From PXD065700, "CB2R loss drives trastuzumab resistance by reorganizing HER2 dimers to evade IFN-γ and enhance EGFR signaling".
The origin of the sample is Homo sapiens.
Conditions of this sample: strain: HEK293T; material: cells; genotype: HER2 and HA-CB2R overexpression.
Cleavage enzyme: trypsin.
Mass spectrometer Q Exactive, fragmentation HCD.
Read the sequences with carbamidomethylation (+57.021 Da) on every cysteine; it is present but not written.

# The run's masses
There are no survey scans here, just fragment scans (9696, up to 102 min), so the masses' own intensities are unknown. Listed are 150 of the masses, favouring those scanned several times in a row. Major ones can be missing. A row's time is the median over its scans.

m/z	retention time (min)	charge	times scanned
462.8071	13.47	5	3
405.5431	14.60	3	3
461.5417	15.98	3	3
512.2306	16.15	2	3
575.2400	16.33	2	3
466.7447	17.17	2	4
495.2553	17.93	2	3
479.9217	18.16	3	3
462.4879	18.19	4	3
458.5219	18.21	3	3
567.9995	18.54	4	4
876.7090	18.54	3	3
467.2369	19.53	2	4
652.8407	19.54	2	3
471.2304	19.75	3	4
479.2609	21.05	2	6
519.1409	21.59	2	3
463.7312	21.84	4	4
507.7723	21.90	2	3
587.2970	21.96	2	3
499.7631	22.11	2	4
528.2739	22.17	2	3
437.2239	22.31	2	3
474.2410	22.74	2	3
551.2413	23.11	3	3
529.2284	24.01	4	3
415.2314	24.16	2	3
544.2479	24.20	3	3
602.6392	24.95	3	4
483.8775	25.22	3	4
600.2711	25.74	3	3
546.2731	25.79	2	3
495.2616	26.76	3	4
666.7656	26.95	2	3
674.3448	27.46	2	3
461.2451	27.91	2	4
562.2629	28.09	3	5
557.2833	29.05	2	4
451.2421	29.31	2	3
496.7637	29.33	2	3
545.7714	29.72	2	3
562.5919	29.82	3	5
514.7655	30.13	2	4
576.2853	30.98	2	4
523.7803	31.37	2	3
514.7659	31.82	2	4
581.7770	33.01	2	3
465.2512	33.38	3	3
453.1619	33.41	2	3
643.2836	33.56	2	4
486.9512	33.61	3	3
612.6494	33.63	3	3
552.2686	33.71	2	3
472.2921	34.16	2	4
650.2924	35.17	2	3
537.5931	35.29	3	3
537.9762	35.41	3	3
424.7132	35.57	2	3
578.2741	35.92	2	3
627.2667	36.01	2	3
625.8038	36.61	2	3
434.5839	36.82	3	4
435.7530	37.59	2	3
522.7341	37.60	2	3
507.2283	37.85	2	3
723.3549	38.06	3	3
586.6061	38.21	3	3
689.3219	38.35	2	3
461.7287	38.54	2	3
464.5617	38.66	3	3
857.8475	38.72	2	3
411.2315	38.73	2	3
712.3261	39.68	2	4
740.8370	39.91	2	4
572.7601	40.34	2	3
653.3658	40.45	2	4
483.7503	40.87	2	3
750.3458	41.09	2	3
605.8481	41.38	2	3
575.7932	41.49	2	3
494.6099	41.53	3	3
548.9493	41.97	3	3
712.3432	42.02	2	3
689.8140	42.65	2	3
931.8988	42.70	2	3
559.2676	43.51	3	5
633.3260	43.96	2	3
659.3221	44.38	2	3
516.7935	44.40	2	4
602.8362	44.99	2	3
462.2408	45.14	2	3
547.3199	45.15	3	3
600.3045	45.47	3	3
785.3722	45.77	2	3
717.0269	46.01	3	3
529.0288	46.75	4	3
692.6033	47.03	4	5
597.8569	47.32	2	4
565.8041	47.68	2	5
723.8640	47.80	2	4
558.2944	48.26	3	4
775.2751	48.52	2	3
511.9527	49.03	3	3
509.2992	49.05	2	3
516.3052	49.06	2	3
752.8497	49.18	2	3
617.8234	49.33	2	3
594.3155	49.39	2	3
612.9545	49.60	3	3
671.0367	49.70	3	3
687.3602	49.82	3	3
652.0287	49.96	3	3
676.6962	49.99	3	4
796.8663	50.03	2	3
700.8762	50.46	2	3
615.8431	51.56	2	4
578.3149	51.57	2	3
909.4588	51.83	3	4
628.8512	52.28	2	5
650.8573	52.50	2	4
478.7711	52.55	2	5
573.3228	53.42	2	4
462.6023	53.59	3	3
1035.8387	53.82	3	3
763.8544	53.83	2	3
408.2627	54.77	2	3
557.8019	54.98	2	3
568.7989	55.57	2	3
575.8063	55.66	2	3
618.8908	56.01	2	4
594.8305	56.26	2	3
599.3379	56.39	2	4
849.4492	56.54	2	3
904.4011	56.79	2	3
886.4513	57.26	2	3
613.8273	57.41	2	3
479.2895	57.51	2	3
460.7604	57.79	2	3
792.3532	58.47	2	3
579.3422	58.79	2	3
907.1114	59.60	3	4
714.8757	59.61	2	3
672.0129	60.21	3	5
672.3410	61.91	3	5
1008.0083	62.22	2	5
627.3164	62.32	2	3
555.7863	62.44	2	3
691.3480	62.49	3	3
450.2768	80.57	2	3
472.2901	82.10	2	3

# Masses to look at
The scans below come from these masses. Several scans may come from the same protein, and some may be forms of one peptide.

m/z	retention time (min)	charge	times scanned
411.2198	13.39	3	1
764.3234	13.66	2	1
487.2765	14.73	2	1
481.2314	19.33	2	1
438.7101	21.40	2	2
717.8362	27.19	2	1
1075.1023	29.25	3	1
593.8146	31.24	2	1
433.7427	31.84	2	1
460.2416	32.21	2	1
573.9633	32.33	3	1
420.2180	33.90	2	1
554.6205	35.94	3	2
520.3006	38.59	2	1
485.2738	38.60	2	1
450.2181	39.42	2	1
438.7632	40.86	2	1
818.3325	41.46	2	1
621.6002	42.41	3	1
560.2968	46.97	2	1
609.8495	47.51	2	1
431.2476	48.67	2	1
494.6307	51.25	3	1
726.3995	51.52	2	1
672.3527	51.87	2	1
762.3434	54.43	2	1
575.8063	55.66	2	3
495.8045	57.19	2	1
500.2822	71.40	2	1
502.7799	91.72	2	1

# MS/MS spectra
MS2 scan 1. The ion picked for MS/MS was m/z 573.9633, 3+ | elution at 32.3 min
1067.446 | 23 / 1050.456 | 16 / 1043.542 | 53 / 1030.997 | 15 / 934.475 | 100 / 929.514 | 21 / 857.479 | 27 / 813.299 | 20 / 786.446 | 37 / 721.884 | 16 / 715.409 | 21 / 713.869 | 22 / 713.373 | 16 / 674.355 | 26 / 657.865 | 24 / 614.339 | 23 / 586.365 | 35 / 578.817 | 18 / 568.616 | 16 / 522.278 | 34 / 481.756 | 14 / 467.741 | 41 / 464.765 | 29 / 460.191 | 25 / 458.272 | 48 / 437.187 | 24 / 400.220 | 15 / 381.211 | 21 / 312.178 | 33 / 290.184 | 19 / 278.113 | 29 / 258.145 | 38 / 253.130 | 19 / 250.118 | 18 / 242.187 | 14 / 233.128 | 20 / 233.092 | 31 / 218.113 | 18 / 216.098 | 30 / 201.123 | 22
Plausible peptides:
- YNQSAIDAAAEKPSVR (confidence 99%)
Protein: Branched-chain alpha-ketoacid dehydrogenase kinase (BCKDK, O14874)
Fragment ions:
1043.542,y(10)
458.272,y(4)
258.145,internal-EK
786.446,y(7)
586.365,y(5)
522.278,y(10)++
216.098,internal-QS
464.765,y(9)++
278.113,b(2)
857.479,y(8)
614.339,y(12)++
713.869,y(14)-NH3++ isotope
715.409,y(6)
250.118,a(2)
578.817,y(11)++
713.373,y(14)-NH3++
721.884,y(14)++
400.220,internal-QSAI

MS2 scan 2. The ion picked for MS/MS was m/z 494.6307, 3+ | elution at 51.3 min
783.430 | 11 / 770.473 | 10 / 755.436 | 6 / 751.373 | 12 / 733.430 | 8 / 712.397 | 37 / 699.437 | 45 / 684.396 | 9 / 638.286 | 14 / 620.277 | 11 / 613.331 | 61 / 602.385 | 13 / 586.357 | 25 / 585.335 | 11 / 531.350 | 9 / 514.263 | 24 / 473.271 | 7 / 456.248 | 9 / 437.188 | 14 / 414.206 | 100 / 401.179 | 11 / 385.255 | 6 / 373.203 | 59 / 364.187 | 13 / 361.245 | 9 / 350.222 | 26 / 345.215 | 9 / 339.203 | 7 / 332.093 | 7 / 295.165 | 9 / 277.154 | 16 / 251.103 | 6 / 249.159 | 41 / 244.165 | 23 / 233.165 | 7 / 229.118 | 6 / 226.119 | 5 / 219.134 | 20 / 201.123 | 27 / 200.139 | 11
Plausible peptides:
- REDLVVAPAGITLK (confidence 99%)
Protein: Inosine-5'-monophosphate dehydrogenase 2 (IMPDH2, P12268)
Fragment ions:
613.331,b(5)
699.437,y(7)
712.397,b(6)
350.222,y(7)++
514.263,b(4)
602.385,y(6)
585.335,a(5)
783.430,b(7)
401.179,b(3)
770.473,y(8)
531.350,y(5)
361.245,y(3)
339.203,internal-VAPA
755.436,a(7)
226.119,internal-PAG

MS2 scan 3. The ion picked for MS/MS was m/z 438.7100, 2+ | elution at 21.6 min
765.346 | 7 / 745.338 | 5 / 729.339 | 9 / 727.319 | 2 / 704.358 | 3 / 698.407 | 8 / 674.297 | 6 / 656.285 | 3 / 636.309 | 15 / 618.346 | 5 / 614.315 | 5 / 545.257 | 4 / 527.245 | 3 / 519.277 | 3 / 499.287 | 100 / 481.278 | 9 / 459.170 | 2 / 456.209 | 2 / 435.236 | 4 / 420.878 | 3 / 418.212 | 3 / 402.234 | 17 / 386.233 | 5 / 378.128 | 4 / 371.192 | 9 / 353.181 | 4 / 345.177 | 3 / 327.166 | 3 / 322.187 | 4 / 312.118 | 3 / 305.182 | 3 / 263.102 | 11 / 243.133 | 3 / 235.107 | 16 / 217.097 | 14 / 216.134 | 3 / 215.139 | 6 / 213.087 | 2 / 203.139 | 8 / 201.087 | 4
Plausible peptides:
- FDDPPSAK (confidence 99%)
Protein: RNA-binding protein FUS (FUS, P35637) (or a close relative)
Fragment ions:
499.287,y(5)
402.234,y(4)
235.107,a(2)
263.102,b(2)
729.339,y(7)
481.278,y(5)-H2O
614.315,y(6)
353.181,internal-PPSA
378.128,b(3)
305.182,y(3)
213.087,internal-DP

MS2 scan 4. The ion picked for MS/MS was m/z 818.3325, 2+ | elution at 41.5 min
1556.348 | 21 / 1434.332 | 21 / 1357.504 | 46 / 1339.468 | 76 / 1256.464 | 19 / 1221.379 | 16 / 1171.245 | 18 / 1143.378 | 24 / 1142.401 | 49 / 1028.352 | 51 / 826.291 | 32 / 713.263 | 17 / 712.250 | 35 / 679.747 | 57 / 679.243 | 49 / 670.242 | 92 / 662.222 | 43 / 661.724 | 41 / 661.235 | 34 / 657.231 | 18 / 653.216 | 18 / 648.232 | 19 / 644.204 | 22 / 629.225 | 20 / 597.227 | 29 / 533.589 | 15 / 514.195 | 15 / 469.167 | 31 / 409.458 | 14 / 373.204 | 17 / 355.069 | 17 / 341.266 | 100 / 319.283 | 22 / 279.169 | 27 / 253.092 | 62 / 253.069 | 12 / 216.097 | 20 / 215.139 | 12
Plausible peptides:
- HDSEQDNSDNNTIF (confidence 99%)
Protein: RNA-binding protein FUS (FUS, P35637)
Fragment ions:
670.242,b(12)-H2O++
1339.468,b(12)-H2O
253.092,b(2)
679.747,b(12)++ isotope
1028.352,b(9)
679.243,b(12)++
1142.401,b(10)
1357.504,b(12)
712.250,b(6)
826.291,b(7)
469.167,b(4)
597.227,b(5)
279.169,y(2)
216.097,internal-NT
1256.464,b(11)
215.139,internal-TI

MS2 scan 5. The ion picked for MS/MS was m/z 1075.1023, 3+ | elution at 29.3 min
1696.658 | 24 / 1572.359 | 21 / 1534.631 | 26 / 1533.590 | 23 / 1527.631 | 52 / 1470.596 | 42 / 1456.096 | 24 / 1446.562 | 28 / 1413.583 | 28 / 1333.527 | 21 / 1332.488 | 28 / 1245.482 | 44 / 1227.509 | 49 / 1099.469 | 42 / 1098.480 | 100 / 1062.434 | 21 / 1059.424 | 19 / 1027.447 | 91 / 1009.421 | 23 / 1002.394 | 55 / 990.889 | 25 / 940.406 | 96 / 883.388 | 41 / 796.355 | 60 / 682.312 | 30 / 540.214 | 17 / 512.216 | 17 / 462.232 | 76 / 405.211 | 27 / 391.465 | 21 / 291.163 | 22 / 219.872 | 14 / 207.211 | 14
Plausible peptides:
- GGSGGSHGGGSGFGGESGGSYGGGEEASGSGGGYGGGSGK (confidence 90%)
Protein: Keratin, type I cytoskeletal 9 (KRT9, P35527) (or a close relative), a common contaminant
Fragment ions:
1098.480,y(14)
940.406,y(12)
1027.447,y(13)
462.232,y(6)
796.355,y(10)
1002.394,b(13)
1527.631,y(19)
1227.509,y(15)
1245.482,b(16)
1470.596,y(18)
883.388,y(11)
682.312,y(8)
1413.583,y(17)
1446.562,b(19)
405.211,y(5)
1696.658,b(21)
1009.421,y(13)-H2O
1533.590,b(20)
291.163,y(3)
1333.527,y(33)-H2O++
1059.424,b(14)
512.216,a(7)
540.214,b(7)

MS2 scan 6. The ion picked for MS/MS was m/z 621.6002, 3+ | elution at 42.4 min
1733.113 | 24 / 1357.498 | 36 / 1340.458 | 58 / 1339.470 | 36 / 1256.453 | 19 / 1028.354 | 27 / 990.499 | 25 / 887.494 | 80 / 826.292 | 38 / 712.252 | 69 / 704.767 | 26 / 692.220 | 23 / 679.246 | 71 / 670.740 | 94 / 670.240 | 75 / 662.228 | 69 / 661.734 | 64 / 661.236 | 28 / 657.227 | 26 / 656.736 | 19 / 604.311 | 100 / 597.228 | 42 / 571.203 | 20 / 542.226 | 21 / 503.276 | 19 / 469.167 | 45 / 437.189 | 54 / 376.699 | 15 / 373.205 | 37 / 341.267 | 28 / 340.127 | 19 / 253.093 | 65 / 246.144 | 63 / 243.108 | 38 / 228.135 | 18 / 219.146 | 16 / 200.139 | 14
Relative to scan 4, the neutral mass is about 227.13 Da heavier. The peaks in common include that scan's b(4), b(5), b(6), b(7), b(9), b(11), b(12) and b(12)++.
Plausible peptides:
- HDSEQDNSDNNTIFVQ (confidence 99%)
Protein: RNA-binding protein FUS (FUS, P35637)
Fragment ions:
670.740,b(12)-NH3++
670.240,b(12)-H2O++
679.246,b(12)++
712.252,b(6)
253.093,b(2)
246.144,y(2)
1340.458,b(12)-NH3
469.167,b(4)
597.228,b(5)
826.292,b(7)
1357.498,b(12)
1339.470,b(12)-H2O
1028.354,b(9)
1256.453,b(11)
340.127,b(3)
228.135,y(2)-H2O

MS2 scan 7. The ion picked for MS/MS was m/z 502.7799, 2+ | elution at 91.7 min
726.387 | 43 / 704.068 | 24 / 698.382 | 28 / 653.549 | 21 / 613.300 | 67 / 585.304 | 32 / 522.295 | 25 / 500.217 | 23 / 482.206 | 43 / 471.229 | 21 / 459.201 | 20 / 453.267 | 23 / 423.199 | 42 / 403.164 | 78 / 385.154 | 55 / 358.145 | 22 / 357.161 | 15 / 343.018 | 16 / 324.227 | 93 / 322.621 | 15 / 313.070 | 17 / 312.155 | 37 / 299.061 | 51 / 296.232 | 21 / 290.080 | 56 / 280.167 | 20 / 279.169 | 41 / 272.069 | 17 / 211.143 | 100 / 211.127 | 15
Plausible peptides:
- ECLPLIIF (confidence 98%)
Protein: Small ribosomal subunit protein eS4, X isoform (RPS4X, P62701)
Fragment ions:
324.227,internal-LPL
403.164,b(3)
613.300,b(5)
290.080,b(2)
385.154,b(3)-H2O
482.206,b(4)-H2O
726.387,b(6)
279.169,y(2)
585.304,a(5)
500.217,b(4)
272.069,b(2)-H2O

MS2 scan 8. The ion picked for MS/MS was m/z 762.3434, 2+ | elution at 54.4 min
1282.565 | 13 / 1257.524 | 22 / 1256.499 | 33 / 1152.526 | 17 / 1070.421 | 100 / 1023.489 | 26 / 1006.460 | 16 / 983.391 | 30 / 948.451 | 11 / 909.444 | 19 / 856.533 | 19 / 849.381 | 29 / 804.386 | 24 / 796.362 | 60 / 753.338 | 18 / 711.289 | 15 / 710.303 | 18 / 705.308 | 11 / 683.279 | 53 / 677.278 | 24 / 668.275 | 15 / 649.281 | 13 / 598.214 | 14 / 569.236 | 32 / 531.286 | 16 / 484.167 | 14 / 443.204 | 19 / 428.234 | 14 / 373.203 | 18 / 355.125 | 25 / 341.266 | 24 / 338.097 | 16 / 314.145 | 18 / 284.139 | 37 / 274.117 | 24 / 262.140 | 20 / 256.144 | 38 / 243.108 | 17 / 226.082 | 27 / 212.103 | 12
Plausible peptides:
- QNEENILNCFDK (confidence 99%)
Protein: Pre-mRNA-processing factor 39 (PRPF39, Q86UA1)
Fragment ions:
796.362,y(6)
683.279,y(5)
569.236,y(4)
226.082,b(2)-NH3
1023.489,y(8)
355.125,b(3)-NH3
262.140,y(2)
909.444,y(7)
710.303,b(6)-H2O
753.338,parent-H2O++
243.108,b(2)
1152.526,y(9)
1006.460,y(8)-NH3
711.289,b(6)-NH3
484.167,b(4)-NH3
598.214,b(5)-NH3

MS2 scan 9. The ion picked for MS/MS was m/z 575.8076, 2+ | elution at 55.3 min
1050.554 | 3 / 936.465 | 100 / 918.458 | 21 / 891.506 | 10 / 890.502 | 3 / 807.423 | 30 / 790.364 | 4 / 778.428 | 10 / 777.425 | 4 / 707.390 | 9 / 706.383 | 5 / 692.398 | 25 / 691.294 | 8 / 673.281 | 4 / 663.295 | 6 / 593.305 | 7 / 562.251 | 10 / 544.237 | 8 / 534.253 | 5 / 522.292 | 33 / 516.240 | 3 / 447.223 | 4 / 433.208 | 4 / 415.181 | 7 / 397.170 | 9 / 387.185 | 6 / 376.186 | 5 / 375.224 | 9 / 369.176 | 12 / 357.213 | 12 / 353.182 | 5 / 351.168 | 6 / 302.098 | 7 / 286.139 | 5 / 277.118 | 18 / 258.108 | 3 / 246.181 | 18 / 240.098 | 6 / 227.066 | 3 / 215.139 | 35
Plausible peptides:
- TIEDTLMTVK (confidence 80%)
Protein: Arfaptin-1 (ARFIP1, P53367), if the peptide is right
Fragment ions:
936.465,y(8)
215.139,b(2)
807.423,y(7)
692.398,y(6)
918.458,y(8)-H2O
246.181,y(2)
447.223,internal-TLMT

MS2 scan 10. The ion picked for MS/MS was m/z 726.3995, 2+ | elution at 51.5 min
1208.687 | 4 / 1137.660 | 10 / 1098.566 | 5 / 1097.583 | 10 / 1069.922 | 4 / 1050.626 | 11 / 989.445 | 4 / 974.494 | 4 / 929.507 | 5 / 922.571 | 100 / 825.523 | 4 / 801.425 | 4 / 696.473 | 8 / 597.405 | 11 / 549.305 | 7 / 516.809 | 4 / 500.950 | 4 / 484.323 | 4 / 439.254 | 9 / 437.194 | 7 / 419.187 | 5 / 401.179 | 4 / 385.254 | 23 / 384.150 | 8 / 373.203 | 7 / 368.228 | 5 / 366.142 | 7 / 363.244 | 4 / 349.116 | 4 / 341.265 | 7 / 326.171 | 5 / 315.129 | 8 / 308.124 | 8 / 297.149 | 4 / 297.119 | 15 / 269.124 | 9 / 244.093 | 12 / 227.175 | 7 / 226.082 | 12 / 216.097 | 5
Plausible peptides:
- ENASQPEVLVPIR (confidence 99%)
Protein: SWI/SNF-related matrix-associated actin-dependent regulator of chromatin subfamily B member 1 (SMARCB1, Q12824)
Fragment ions:
922.571,y(8)
385.254,y(3)
297.119,b(3)-H2O
244.093,b(2)
226.082,b(2)-H2O
1050.626,y(9)
597.405,y(5)
1137.660,y(10)
439.254,internal-PEVL
696.473,y(6)
384.150,b(4)-H2O
315.129,b(3)
326.171,internal-PEV
368.228,y(3)-NH3
216.097,a(2)
516.809,y(9)-H2O++
825.523,y(7)
1208.687,y(11)
401.179,internal-NASQ
484.323,y(4)

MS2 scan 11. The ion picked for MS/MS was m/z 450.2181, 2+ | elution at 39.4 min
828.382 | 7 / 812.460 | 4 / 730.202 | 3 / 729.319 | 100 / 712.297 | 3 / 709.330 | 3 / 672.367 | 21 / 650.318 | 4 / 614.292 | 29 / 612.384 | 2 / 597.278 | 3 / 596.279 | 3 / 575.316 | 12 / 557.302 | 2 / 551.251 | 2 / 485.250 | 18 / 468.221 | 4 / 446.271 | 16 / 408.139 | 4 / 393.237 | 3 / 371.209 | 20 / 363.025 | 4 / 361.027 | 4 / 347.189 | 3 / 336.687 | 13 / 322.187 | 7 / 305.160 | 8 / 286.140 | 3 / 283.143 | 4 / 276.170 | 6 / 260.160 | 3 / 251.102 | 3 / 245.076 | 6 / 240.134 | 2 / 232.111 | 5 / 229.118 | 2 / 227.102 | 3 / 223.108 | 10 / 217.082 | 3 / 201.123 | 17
Plausible peptides:
- AVDEYFR (confidence 99%)
Protein: Histone-arginine methyltransferase CARM1 (CARM1, Q86X55)
Fragment ions:
729.319,y(5)
614.292,y(4)
485.250,y(3)
305.160,y(2)-NH3
828.382,y(6)
322.187,y(2)
245.076,internal-DE
408.139,internal-DEY
468.221,y(3)-NH3
286.140,b(3)
712.297,y(5)-NH3
596.279,y(4)-H2O
217.082,internal-DE-CO

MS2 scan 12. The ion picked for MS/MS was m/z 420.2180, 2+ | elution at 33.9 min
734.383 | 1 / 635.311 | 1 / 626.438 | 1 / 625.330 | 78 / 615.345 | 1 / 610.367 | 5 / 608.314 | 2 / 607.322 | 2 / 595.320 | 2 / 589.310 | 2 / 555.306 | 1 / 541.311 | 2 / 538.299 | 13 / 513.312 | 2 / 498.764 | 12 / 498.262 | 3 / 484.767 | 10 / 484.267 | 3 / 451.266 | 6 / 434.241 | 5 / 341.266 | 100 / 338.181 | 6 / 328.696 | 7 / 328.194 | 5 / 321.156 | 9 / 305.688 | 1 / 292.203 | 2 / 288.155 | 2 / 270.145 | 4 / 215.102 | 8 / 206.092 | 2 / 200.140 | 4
Plausible peptides:
- DVSSIYR (confidence 98%)
Protein: CTP synthase 1 (CTPS1, P17812)
Fragment ions:
625.330,y(5)
538.299,y(4)
321.156,y(2)-NH3
215.102,b(2)
338.181,y(2)
451.266,y(3)
434.241,y(3)-NH3
270.145,internal-SSI-H2O
607.322,y(5)-H2O
288.155,internal-SSI

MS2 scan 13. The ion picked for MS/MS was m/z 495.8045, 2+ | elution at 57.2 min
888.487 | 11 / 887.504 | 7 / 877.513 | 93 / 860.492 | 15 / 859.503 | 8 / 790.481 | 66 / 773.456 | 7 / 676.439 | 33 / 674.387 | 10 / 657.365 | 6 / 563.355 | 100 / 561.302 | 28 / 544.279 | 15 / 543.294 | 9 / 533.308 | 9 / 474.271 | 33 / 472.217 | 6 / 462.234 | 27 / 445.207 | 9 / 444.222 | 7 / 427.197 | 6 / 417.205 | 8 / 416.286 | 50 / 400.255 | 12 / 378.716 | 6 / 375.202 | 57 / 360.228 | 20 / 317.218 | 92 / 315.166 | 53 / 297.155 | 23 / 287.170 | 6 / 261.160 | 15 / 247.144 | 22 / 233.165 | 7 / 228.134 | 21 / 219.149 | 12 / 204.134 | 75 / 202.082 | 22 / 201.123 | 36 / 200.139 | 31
Plausible peptides:
- LSNIFVIGK (confidence 99%)
Protein: Small ribosomal subunit protein eS4, X isoform (RPS4X, P62701)
Fragment ions:
563.355,y(5)
877.513,y(8)
317.218,y(3)
204.134,y(2)
790.481,y(7)
375.202,internal-NIF
315.166,b(3)
416.286,y(4)
201.123,b(2)
474.271,internal-NIFV
676.439,y(6)
200.139,internal-NI-CO
462.234,internal-SNIF
297.155,b(3)-H2O
247.144,internal-FV
202.082,internal-SN
228.134,internal-NI
360.228,internal-IFV
860.492,y(8)-NH3
261.160,internal-IF
219.149,internal-FV-CO
674.387,b(6)
859.503,y(8)-H2O
773.456,y(7)-NH3
233.165,internal-IF-CO
657.365,b(6)-NH3
287.170,a(3)

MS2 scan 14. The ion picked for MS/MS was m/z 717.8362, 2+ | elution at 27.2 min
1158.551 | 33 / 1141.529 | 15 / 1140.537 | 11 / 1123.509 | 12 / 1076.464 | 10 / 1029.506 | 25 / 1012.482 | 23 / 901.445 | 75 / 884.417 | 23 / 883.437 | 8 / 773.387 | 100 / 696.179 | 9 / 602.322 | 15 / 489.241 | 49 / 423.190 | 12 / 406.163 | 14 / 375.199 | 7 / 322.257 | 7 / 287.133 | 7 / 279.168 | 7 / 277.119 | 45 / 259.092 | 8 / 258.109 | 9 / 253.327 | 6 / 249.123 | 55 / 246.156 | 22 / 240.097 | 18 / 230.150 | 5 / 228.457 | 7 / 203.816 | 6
Plausible peptides:
- FEEQQGNINEAR (confidence 99%)
Protein: Pre-mRNA-processing factor 39 (PRPF39, Q86UA1)
Fragment ions:
773.387,y(7)
901.445,y(8)
249.123,a(2)
489.241,y(4)
277.119,b(2)
1158.551,y(10)
1029.506,y(9)
1012.482,y(9)-NH3
884.417,y(8)-NH3
246.156,y(2)
240.097,internal-EQ-H2O
602.322,y(5)
1141.529,y(10)-NH3
406.163,b(3)
1140.537,y(10)-H2O
258.109,internal-EQ
883.437,y(8)-H2O
259.092,internal-EE
375.199,y(3)

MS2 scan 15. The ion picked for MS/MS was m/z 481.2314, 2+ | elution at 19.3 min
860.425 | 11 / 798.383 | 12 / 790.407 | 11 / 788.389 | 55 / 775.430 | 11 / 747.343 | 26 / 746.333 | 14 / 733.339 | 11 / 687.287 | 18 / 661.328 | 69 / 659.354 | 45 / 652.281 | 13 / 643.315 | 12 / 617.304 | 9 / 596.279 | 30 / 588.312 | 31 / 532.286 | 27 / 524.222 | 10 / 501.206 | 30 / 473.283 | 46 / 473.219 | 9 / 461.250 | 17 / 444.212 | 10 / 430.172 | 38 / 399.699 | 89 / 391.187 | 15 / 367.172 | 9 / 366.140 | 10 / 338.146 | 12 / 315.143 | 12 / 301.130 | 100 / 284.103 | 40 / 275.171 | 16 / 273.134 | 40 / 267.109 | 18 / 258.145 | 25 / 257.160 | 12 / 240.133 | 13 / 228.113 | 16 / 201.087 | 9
Plausible peptides:
- YHEAWQK (confidence 99%)
Protein: CTP synthase 1 (CTPS1, P17812)
Fragment ions:
301.130,b(2)
399.699,y(6)++
661.328,y(5)
273.134,a(2)
430.172,b(3)
501.206,b(4)
532.286,y(4)
258.145,y(2)-NH3
267.109,internal-HE
687.287,b(5)
461.250,y(3)
275.171,y(2)
391.187,y(6)-NH3++
315.143,internal-WQ
798.383,y(6)
257.160,y(2)-H2O
643.315,y(5)-H2O
338.146,internal-HEA
524.222,internal-HEAW
201.087,internal-EA

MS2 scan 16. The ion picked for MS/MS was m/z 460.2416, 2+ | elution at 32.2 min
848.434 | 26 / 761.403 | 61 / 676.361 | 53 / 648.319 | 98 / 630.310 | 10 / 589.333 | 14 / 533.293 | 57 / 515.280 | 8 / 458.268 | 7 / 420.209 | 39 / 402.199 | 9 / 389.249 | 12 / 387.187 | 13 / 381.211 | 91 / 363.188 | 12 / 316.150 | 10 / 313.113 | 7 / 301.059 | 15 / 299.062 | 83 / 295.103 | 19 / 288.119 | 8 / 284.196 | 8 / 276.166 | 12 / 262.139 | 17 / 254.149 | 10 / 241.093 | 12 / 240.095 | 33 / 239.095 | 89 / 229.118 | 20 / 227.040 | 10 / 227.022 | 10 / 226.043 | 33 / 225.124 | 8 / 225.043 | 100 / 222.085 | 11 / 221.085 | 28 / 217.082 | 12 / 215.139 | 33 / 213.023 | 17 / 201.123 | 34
Plausible peptides:
- ASLDLGTDK (confidence 99%)
Protein: ATP-dependent RNA helicase DDX1 (DDX1, Q92499)
Fragment ions:
648.319,y(6)
761.403,y(7)
533.293,y(5)
420.209,y(4)
201.123,internal-SL
848.434,y(8)
229.118,internal-LD
262.139,y(2)
387.187,b(4)
363.188,y(3)
217.082,internal-TD
254.149,b(3)-H2O
630.310,y(6)-H2O
316.150,y(6)-NH3++
402.199,y(4)-H2O
515.280,y(5)-H2O

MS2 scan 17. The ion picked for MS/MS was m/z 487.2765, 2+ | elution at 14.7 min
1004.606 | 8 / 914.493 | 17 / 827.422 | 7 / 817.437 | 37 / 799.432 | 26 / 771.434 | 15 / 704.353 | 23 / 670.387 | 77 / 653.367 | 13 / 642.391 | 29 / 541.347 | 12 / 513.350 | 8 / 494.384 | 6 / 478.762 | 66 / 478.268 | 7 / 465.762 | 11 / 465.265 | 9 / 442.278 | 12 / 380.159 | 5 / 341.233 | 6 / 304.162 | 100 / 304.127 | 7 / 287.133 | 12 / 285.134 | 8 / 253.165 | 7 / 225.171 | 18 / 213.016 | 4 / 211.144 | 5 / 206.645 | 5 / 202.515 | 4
Plausible peptides:
- RLATVEER (confidence 99%)
Protein: SWI/SNF-related matrix-associated actin-dependent regulator of chromatin subfamily B member 1 (SMARCB1, Q12824)
Fragment ions:
304.162,y(2)
670.387,b(6)
478.762,parent-NH3++
817.437,y(7)
642.391,a(6)
799.432,b(7)
704.353,y(6)
771.434,a(7)
653.367,b(6)-NH3
541.347,b(5)
442.278,b(4)
287.133,y(2)-NH3
513.350,a(5)
478.268,parent-H2O++
253.165,b(2)-NH3
341.233,b(3)

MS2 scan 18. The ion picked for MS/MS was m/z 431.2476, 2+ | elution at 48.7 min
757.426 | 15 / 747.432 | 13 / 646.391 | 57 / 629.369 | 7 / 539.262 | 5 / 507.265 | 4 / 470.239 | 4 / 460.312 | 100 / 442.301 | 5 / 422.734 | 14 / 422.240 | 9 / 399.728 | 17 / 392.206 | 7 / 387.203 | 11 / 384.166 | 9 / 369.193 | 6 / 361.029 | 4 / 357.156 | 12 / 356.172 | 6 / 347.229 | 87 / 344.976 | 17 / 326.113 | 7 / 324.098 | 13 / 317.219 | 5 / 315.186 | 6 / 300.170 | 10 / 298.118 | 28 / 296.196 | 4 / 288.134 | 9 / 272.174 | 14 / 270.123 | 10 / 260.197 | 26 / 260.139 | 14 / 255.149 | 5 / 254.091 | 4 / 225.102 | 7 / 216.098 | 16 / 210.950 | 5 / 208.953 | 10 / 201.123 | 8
Plausible peptides:
- NTWISLK (confidence 99%)
Protein: Bifunctional phosphoribosylaminoimidazole carboxylase/phosphoribosylaminoimidazole succinocarboxamide synthetase (PAICS, P22234)
Fragment ions:
460.312,y(4)
347.229,y(3)
646.391,y(5)
260.197,y(2)
216.098,b(2)
422.734,parent-NH3++
260.139,internal-TW-CO
272.174,internal-WI-CO
747.432,y(6)
387.203,internal-WIS
270.123,internal-TW-H2O
300.170,internal-WI
422.240,parent-H2O++
384.166,b(3)-H2O
288.134,internal-TW
201.123,internal-IS
629.369,y(5)-NH3
369.193,internal-WIS-H2O
315.186,y(5)-NH3++
442.301,y(4)-H2O

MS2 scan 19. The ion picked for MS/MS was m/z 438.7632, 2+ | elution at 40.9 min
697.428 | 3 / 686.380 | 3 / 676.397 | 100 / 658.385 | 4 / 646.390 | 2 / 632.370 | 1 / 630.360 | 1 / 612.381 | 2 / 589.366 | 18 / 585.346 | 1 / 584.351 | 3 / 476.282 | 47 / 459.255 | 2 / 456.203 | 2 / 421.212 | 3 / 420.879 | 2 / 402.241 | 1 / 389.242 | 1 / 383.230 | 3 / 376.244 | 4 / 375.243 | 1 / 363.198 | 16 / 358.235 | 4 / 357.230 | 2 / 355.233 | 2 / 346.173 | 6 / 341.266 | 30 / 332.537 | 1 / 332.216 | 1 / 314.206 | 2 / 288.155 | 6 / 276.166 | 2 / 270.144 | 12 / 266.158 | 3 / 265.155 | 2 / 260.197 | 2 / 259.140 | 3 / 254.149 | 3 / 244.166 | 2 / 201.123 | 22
Plausible peptides:
- SLSIISTR (confidence 99%)
Protein: Protein phosphatase EYA4 (EYA4, O95677)
Fragment ions:
676.397,y(6)
476.282,y(4)
201.123,b(2)
589.366,y(5)
363.198,y(3)
270.144,b(3)-H2O
288.155,b(3)
346.173,y(3)-NH3
658.385,y(6)-H2O
259.140,y(2)-NH3
383.230,b(4)-H2O
459.255,y(4)-NH3
276.166,y(2)
314.206,internal-LSI

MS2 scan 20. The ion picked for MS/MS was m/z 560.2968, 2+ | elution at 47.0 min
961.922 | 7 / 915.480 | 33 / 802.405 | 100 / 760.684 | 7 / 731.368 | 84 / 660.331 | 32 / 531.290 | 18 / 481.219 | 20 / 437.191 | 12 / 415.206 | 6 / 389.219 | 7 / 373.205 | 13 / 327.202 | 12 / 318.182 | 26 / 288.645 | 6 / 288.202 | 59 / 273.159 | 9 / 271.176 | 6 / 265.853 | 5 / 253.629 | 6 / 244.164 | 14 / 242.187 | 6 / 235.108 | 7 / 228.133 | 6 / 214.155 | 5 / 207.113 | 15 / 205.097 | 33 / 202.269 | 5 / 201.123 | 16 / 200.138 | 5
Plausible peptides:
- GFLAAEQDIR (confidence 99%)
Protein: Translin (TSN, Q15631)
Fragment ions:
802.405,y(7)
731.368,y(6)
288.202,y(2)
915.480,y(8)
205.097,b(2)
660.331,y(5)
318.182,b(3)
531.290,y(4)
389.219,b(4)
271.176,y(2)-NH3

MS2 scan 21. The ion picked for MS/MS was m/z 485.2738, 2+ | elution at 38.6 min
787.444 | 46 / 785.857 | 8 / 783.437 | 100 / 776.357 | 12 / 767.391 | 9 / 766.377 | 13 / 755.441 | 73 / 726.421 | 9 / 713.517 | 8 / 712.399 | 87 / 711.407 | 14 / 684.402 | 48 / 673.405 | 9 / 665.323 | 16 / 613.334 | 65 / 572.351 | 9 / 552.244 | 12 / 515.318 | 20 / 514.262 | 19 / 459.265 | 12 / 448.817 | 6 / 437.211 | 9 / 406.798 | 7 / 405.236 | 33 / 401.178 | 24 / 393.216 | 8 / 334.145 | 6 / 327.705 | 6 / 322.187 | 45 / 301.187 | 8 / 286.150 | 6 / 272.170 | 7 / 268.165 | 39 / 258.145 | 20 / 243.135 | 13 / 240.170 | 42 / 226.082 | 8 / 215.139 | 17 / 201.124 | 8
Against scan 2, the neutral mass is about 512.34 Da lighter. Recurring here: that scan's b(3), b(4), b(5), b(6) and b(7).
Plausible peptides:
- REDLVVAPA (confidence 99%)
Protein: Inosine-5'-monophosphate dehydrogenase 2 (IMPDH2, P12268)
Fragment ions:
783.437,b(7)
712.399,b(6)
755.441,a(7)
613.334,b(5)
684.402,a(6)
268.165,internal-VAP
401.178,b(3)
258.145,y(3)
514.262,b(4)
286.150,b(2)

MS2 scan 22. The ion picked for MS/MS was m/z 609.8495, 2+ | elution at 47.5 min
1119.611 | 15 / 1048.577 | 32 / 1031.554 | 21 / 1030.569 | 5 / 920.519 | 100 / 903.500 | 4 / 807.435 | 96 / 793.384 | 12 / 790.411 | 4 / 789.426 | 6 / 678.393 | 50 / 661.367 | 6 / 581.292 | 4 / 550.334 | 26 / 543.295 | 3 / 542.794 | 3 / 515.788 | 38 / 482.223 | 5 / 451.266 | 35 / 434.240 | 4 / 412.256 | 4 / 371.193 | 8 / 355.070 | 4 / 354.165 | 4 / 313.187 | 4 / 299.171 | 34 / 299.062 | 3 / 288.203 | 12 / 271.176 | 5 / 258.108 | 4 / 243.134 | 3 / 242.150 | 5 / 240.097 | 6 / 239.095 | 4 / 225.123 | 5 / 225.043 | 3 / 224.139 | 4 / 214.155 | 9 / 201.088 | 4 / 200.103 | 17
Plausible peptides:
- VAQLEQVYIR (confidence 99%)
Protein: Small nuclear ribonucleoprotein Sm D3 (SNRPD3, P62318)
Fragment ions:
920.519,y(7)
807.435,y(6)
678.393,y(5)
515.788,y(8)-H2O++
451.266,y(3)
299.171,b(3)
1048.577,y(8)
550.334,y(4)
1031.554,y(8)-NH3
200.103,internal-AQ
1119.611,y(9)
288.203,y(2)
214.155,internal-QL-CO
371.193,internal-QLE
661.367,y(5)-NH3
240.097,internal-EQ-H2O
789.426,y(6)-H2O
271.176,a(3)
242.150,internal-QL
1030.569,y(8)-H2O
225.123,internal-LE-H2O
790.411,y(6)-NH3
313.187,internal-AQL
434.240,y(3)-NH3
903.500,y(7)-NH3
412.256,b(4)
258.108,internal-EQ
243.134,internal-LE

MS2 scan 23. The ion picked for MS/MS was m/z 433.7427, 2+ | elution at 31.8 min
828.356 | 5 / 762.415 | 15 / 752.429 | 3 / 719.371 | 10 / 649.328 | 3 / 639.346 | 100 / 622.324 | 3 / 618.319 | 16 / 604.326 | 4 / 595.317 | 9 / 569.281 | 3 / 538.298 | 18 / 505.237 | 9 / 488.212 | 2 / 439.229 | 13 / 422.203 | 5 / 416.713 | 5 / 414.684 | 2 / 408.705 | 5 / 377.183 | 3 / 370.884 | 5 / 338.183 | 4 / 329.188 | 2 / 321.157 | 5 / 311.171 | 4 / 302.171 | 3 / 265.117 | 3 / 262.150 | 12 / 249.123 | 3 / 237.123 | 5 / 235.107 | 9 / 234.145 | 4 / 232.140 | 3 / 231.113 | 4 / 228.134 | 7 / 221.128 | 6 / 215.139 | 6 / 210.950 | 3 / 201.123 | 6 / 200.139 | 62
Plausible peptides:
- NITVTYR (confidence 99%)
Protein: Small nuclear ribonucleoprotein Sm D3 (SNRPD3, P62318)
Fragment ions:
639.346,y(5)
200.139,a(2)
538.298,y(4)
439.229,y(3)
228.134,b(2)
201.123,internal-TV
215.139,internal-IT
237.123,internal-TY-CO
321.157,y(2)-NH3
422.203,y(3)-NH3
338.183,y(2)
311.171,b(3)-H2O
302.171,internal-TVT
622.324,y(5)-NH3
265.117,internal-TY
752.429,y(6)

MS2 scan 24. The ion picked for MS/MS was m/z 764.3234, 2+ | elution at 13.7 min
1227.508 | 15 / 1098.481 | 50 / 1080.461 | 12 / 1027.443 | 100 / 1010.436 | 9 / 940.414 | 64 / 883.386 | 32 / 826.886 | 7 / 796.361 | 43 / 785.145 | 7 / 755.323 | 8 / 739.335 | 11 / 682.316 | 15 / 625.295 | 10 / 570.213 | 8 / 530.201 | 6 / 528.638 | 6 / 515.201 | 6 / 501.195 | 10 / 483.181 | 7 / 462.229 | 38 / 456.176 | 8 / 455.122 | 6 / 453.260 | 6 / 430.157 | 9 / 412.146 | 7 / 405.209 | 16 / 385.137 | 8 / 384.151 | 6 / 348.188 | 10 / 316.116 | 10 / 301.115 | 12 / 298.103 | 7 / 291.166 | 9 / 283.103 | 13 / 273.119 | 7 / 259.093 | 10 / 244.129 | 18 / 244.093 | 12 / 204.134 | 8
Compared with scan 5, this peptide measures about 1695.65 Da lighter. The peaks in common include that scan's y(5), y(6), y(8), y(10), y(11), y(12), y(13) and y(14).
Plausible peptides:
- GGGEEASGSGGGYGGGSGK (confidence 99%)
Protein: Keratin, type I cytoskeletal 9 (KRT9, P35527) (or a close relative), a common contaminant
Fragment ions:
1027.443,y(13)
940.414,y(12)
1098.481,y(14)
796.361,y(10)
462.229,y(6)
883.386,y(11)
405.209,y(5)
682.316,y(8)
283.103,b(4)-H2O
301.115,b(4)
244.093,internal-GGE
1080.461,y(14)-H2O
739.335,y(9)
625.295,y(7)
316.116,internal-GEE
501.195,b(6)
259.093,internal-EE
348.188,y(4)
291.166,y(3)
430.157,b(5)
570.213,b(7)-H2O
204.134,y(2)
298.103,internal-GEE-H2O
483.181,b(6)-H2O
412.146,b(5)-H2O
273.119,a(4)

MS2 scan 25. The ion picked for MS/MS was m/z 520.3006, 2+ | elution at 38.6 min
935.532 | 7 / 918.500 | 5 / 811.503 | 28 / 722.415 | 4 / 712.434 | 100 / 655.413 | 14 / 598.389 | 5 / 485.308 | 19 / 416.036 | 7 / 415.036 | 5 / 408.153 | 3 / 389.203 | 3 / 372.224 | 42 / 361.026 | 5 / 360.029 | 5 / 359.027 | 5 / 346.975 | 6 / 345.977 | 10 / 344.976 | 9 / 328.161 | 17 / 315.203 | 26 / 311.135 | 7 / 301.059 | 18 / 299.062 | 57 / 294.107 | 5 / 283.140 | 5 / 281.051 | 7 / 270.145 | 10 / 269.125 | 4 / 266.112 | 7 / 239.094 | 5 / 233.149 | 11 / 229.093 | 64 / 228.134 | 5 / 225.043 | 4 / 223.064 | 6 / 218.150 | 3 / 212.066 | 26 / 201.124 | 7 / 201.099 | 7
Plausible peptides:
- NNVGGLLGPAK (confidence 99%)
Protein: Protein phosphatase EYA4 (EYA4, O95677) (or a close relative)
Fragment ions:
712.434,y(8)
229.093,b(2)
372.224,y(4)
811.503,y(9)
212.066,b(2)-NH3
315.203,y(3)
485.308,y(5)
328.161,b(3)
655.413,y(7)
201.099,a(2)
311.135,b(3)-NH3
201.124,y(2)-NH3
598.389,y(6)
228.134,internal-GGL
218.150,y(2)

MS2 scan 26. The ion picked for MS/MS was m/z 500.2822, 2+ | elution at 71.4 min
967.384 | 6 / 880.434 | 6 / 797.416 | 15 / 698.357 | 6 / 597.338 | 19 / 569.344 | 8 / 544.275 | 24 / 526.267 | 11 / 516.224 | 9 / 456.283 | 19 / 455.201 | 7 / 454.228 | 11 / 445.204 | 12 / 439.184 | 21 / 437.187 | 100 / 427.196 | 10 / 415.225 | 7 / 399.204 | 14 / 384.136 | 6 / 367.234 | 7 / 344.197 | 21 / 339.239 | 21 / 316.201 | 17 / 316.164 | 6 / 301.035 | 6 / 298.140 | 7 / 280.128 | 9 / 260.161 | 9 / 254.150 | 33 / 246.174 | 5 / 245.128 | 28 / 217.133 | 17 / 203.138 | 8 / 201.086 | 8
Plausible peptides:
- EAPFVPVGIA (confidence 99%)
Protein: HIG1 domain family member 1A, mitochondrial (HIGD1A, Q9Y241)
Fragment ions:
254.150,internal-PVG
544.275,b(5)
344.197,internal-PFV
597.338,internal-PFVPVG
456.283,y(5)
797.416,b(8)
445.204,b(4)
526.267,b(5)-H2O
427.196,b(4)-H2O
260.161,y(3)
280.128,b(3)-H2O
201.086,b(2)
203.138,y(2)
367.234,internal-PVGI
298.140,b(3)
316.164,internal-APF

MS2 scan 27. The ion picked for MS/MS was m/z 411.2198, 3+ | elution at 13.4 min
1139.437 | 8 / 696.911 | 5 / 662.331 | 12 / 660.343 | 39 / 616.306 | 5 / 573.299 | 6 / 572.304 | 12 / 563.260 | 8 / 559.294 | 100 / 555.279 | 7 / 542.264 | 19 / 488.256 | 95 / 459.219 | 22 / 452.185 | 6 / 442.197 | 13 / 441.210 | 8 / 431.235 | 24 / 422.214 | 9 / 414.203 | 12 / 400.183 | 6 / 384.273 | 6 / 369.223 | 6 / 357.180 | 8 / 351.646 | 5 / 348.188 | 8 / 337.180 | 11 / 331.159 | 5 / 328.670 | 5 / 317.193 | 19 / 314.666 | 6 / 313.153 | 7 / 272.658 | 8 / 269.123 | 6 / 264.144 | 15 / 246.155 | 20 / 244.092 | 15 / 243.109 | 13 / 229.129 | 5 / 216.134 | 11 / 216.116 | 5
Plausible peptides:
- SKDQITAGNAAR (confidence 99%)
Protein: Bifunctional phosphoribosylaminoimidazole carboxylase/phosphoribosylaminoimidazole succinocarboxamide synthetase (PAICS, P22234)
Fragment ions:
559.294,y(6)
488.256,y(5)
660.343,y(7)
431.235,y(4)
459.219,b(4)
246.155,y(2)
317.193,y(3)
542.264,y(6)-NH3
244.092,internal-DQ
243.109,internal-AGN
442.197,b(4)-NH3
572.304,b(5)
337.180,b(6)++
216.134,b(2)
441.210,b(4)-H2O
313.153,b(3)-H2O
555.279,b(5)-NH3
331.159,b(3)
328.670,b(6)-NH3++
229.129,y(2)-NH3

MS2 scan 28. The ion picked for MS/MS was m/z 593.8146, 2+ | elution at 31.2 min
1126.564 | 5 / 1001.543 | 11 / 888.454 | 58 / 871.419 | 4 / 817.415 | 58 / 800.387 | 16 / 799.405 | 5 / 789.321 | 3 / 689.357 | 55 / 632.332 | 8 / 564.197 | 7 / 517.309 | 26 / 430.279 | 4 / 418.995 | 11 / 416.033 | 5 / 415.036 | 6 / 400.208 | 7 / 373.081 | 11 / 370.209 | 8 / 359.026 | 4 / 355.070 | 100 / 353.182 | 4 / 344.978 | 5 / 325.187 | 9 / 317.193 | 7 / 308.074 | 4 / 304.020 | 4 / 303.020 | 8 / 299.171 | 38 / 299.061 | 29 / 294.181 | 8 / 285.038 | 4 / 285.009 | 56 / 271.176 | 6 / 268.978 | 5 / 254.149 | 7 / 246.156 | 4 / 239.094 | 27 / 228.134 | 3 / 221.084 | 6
Plausible peptides:
- ANLAQGDSLAAR (confidence 99%)
Protein: AT-rich interactive domain-containing protein 1A (ARID1A, O14497)
Fragment ions:
888.454,y(9)
817.415,y(8)
689.357,y(7)
299.171,b(3)
517.309,y(5)
800.387,y(8)-NH3
1001.543,y(10)
632.332,y(6)
370.209,b(4)
400.208,y(8)-H2O++
317.193,y(3)
271.176,a(3)
799.405,y(8)-H2O
871.419,y(9)-NH3
430.279,y(4)
353.182,b(4)-NH3
246.156,y(2)
228.134,internal-NL

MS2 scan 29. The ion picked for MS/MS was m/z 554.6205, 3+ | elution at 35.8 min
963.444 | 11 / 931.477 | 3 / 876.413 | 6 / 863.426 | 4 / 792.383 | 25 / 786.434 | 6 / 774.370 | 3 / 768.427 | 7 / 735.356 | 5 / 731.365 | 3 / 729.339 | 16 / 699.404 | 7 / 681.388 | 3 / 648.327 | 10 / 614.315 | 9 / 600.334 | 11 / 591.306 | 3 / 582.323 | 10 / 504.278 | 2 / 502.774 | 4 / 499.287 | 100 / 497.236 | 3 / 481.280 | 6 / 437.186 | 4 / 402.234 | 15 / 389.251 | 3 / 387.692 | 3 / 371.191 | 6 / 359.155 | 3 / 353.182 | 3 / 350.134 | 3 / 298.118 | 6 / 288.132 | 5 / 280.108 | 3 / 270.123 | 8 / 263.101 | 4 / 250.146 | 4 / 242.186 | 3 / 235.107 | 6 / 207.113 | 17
Against scan 3, the neutral mass is about 785.43 Da heavier. Shared peaks include that scan's y(4), y(6) and y(7).
Plausible peptides:
- LKGEATVSFDDPPSAK (confidence 99%)
Protein: RNA-binding protein FUS (FUS, P35637)
Fragment ions:
499.287,b(5)
207.113,internal-SF-CO
729.339,y(7)
402.234,y(4)
600.334,b(6)
963.444,y(9)
582.323,b(6)-H2O
614.315,y(6)
699.404,b(7)
768.427,b(8)-H2O
481.280,b(5)-H2O
235.107,internal-SF
876.413,y(8)
786.434,b(8)
263.101,internal-FD
250.146,b(5)++
359.155,internal-GEAT
353.182,internal-PPSA
681.388,b(7)-H2O
350.134,internal-SFD
242.186,b(2)

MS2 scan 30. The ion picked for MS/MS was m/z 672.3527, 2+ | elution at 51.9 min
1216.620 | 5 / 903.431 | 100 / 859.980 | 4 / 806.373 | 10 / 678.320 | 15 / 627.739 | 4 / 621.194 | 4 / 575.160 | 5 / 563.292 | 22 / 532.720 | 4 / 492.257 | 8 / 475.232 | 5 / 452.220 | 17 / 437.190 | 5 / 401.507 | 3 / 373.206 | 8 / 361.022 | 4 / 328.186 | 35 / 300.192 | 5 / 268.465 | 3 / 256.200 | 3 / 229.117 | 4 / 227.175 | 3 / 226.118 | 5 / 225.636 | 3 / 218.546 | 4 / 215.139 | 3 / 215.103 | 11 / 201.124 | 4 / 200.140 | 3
Plausible peptides:
- VDLLPQDAPGYR (confidence 99%)
Protein: Nitric oxide-associated protein 1 (NOA1, Q8NC60)
Fragment ions:
903.431,y(8)
328.186,b(3)
563.292,y(5)
452.220,y(8)++
678.320,y(6)
215.103,b(2)
806.373,y(7)
492.257,y(4)
300.192,a(3)
226.118,internal-PQ
475.232,y(4)-NH3
229.117,internal-DL
201.124,internal-DL-CO
227.175,internal-LL

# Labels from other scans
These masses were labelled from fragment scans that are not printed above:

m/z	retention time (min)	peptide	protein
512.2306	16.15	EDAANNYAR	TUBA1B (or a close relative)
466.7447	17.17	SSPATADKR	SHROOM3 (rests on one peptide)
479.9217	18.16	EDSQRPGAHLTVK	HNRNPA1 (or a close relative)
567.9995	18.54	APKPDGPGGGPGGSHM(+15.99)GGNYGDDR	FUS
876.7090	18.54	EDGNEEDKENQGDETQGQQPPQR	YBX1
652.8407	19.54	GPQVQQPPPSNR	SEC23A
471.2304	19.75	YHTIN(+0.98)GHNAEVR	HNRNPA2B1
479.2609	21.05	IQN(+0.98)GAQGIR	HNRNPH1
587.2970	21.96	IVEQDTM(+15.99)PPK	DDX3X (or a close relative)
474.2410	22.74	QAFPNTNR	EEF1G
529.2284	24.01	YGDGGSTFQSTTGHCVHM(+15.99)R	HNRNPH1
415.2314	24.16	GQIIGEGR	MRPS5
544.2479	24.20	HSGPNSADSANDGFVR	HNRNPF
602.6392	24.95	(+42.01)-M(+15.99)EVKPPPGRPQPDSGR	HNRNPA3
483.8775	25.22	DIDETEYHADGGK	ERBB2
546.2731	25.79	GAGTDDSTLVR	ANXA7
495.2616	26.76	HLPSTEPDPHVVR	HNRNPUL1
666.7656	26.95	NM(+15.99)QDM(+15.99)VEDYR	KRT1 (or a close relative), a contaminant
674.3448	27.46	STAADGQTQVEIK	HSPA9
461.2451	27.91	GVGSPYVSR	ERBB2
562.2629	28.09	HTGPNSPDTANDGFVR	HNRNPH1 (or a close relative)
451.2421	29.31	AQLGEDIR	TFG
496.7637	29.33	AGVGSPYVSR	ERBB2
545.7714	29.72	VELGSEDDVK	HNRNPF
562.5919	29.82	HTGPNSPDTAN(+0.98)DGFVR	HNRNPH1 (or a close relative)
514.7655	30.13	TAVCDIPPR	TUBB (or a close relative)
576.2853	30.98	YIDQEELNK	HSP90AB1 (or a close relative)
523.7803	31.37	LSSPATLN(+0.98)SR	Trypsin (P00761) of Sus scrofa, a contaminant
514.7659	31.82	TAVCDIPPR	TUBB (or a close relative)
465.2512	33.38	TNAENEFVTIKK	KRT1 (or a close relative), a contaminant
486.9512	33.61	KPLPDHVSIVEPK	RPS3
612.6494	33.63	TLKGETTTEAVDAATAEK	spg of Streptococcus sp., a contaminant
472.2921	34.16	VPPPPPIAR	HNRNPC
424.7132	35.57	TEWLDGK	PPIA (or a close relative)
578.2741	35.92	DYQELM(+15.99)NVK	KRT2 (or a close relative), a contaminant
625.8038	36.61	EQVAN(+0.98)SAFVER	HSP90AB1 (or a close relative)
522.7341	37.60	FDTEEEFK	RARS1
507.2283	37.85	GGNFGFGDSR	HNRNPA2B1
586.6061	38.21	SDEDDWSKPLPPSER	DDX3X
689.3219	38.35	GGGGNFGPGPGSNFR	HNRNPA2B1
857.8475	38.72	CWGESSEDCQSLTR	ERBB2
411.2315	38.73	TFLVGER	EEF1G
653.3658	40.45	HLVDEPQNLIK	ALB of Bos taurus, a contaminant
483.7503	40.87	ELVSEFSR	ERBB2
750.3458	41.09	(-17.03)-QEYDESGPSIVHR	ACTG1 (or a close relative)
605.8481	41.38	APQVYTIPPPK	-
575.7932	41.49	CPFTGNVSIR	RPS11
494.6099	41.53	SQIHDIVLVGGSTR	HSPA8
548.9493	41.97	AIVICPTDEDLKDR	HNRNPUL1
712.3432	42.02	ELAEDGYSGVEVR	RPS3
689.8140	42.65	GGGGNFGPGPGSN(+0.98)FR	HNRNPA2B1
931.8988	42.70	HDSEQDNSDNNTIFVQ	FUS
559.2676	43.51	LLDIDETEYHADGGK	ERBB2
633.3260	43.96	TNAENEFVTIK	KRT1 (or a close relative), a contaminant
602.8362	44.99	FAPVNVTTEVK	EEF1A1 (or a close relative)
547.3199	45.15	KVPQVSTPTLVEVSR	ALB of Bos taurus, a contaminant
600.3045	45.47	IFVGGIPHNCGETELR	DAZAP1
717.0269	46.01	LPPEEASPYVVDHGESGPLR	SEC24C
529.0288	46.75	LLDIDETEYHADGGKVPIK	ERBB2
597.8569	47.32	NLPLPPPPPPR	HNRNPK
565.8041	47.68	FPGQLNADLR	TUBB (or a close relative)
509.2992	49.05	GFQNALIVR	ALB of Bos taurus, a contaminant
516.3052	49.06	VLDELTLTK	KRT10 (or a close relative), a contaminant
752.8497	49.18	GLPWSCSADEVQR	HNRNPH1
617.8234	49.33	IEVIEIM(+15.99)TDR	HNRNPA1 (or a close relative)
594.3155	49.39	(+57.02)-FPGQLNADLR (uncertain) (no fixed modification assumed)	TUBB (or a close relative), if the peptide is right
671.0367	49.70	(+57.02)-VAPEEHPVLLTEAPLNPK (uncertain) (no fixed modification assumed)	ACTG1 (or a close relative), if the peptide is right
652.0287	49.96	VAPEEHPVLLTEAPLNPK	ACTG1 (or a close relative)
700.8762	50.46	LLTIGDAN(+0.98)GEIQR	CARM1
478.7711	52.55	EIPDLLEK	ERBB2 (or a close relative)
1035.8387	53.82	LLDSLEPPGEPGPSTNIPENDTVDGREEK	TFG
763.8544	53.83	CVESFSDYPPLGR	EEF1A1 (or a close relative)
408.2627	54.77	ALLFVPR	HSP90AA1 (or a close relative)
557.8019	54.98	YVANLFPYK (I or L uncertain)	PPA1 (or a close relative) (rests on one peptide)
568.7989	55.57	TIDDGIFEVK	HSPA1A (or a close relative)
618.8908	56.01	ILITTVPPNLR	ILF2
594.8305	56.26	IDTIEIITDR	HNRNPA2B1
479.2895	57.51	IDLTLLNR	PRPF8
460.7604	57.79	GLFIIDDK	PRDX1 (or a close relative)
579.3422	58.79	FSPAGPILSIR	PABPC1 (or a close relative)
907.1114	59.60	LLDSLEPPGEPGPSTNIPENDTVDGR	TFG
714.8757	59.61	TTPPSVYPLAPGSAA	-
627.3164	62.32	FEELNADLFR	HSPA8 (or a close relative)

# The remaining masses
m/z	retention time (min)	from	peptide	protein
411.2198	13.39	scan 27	SKDQITAGNAAR	PAICS
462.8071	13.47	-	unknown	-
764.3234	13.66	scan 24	GGGEEASGSGGGYGGGSGK	KRT9 (or a close relative), a contaminant
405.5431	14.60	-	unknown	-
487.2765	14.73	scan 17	RLATVEER	SMARCB1
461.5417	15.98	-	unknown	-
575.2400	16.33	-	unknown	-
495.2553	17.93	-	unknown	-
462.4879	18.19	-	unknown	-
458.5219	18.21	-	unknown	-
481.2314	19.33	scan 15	YHEAWQK	CTPS1
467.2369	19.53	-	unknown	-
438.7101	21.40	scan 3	FDDPPSAK	FUS (or a close relative)
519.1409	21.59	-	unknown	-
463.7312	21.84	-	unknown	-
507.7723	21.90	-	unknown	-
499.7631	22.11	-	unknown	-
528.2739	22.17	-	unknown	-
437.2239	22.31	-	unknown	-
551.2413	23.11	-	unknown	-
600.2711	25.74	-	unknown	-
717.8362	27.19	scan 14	FEEQQGNINEAR	PRPF39
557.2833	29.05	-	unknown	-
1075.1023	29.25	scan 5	GGSGGSHGGGSGFGGESGGSYGGGEEASGSGGGYGGGSGK	KRT9 (or a close relative), a contaminant
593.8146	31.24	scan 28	ANLAQGDSLAAR	ARID1A
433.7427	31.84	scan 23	NITVTYR	SNRPD3
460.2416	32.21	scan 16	ASLDLGTDK	DDX1
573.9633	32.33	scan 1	YNQSAIDAAAEKPSVR	BCKDK
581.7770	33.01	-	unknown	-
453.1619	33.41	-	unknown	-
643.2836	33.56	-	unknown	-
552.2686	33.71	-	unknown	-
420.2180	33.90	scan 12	DVSSIYR	CTPS1
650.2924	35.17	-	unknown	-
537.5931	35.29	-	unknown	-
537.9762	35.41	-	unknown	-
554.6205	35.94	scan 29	LKGEATVSFDDPPSAK	FUS
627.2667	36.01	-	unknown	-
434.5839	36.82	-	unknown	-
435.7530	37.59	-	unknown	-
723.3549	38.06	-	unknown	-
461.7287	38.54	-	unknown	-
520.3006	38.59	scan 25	NNVGGLLGPAK	EYA4 (or a close relative)
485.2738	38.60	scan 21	REDLVVAPA	IMPDH2
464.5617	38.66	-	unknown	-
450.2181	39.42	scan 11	AVDEYFR	CARM1
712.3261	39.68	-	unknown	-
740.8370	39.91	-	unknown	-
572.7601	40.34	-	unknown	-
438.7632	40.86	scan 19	SLSIISTR	EYA4
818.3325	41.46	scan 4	HDSEQDNSDNNTIF	FUS
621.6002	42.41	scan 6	HDSEQDNSDNNTIFVQ	FUS
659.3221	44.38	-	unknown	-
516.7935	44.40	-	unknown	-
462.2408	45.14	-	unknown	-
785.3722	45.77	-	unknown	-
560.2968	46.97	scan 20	GFLAAEQDIR	TSN
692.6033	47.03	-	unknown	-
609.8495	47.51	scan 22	VAQLEQVYIR	SNRPD3
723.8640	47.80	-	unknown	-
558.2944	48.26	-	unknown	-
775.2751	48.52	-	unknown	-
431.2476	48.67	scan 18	NTWISLK	PAICS
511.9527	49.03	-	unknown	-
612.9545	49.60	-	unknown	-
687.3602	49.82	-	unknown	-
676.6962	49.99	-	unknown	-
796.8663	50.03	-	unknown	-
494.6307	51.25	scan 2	REDLVVAPAGITLK	IMPDH2
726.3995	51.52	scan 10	ENASQPEVLVPIR	SMARCB1
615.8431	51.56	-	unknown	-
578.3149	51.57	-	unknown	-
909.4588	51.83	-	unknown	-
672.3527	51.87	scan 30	VDLLPQDAPGYR	NOA1
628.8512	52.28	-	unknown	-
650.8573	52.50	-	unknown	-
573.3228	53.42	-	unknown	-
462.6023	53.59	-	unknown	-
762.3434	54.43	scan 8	QNEENILNCFDK	PRPF39
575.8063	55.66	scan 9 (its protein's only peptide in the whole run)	TIEDTLMTVK (uncertain)	ARFIP1, if the peptide is right (rests on one peptide)
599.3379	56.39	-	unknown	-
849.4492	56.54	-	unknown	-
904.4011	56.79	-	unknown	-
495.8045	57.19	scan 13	LSNIFVIGK	RPS4X
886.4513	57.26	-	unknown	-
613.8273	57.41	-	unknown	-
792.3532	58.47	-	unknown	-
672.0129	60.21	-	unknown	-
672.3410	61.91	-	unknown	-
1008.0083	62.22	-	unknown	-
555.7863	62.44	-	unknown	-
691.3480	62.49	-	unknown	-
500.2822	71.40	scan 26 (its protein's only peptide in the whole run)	EAPFVPVGIA	HIGD1A (rests on one peptide)
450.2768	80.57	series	likely a PEG-type polymer or detergent, one of a series 44.026 Da apart in neutral mass	-
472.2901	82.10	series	likely a PEG-type polymer or detergent, one of a series 44.026 Da apart in neutral mass	-
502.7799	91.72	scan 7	ECLPLIIF	RPS4X

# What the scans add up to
- Scans 2 and 21: 2 peptides of Inosine-5'-monophosphate dehydrogenase 2 (IMPDH2, P12268). These scans cover residues 182-195 of its 514 residues.
- Scans 3, 4, 6 and 29: 4 peptides of RNA-binding protein FUS (FUS, P35637). These scans cover residues 275-290 and 333-348 of its 526 residues. 1 of the peptides could also come from a close relative.
- Scans 5 and 24: 2 peptides of Keratin, type I cytoskeletal 9 (KRT9, P35527), a common contaminant. These scans cover residues 580-619 of its 623 residues.
- Scans 7 and 13: 2 peptides of Small ribosomal subunit protein eS4, X isoform (RPS4X, P62701). These scans cover residues 40-47 and 222-230 of its 263 residues.
- Scans 8 and 14: 2 peptides of Pre-mRNA-processing factor 39 (PRPF39, Q86UA1). These scans cover residues 430-441 and 544-555 of its 669 residues.
- Scans 10 and 17: 2 peptides of SWI/SNF-related matrix-associated actin-dependent regulator of chromatin subfamily B member 1 (SMARCB1, Q12824). These scans cover residues 53-60 and 178-190 of its 385 residues.
- Scans 12 and 15: 2 peptides of CTP synthase 1 (CTPS1, P17812). These scans cover residues 246-252 and 354-360 of its 591 residues.
- Scans 18 and 27: 2 peptides of Bifunctional phosphoribosylaminoimidazole carboxylase/phosphoribosylaminoimidazole succinocarboxamide synthetase (PAICS, P22234). These scans cover residues 35-46 and 408-414 of its 425 residues.
- Scans 19 and 25: 2 peptides of Protein phosphatase EYA4 (EYA4, O95677). These scans cover residues 497-507 and 532-539 of its 639 residues. 1 of the peptides could also come from a close relative.
- Scans 22 and 23: 2 peptides of Small nuclear ribonucleoprotein Sm D3 (SNRPD3, P62318). These scans cover residues 45-51 and 55-64 of its 126 residues.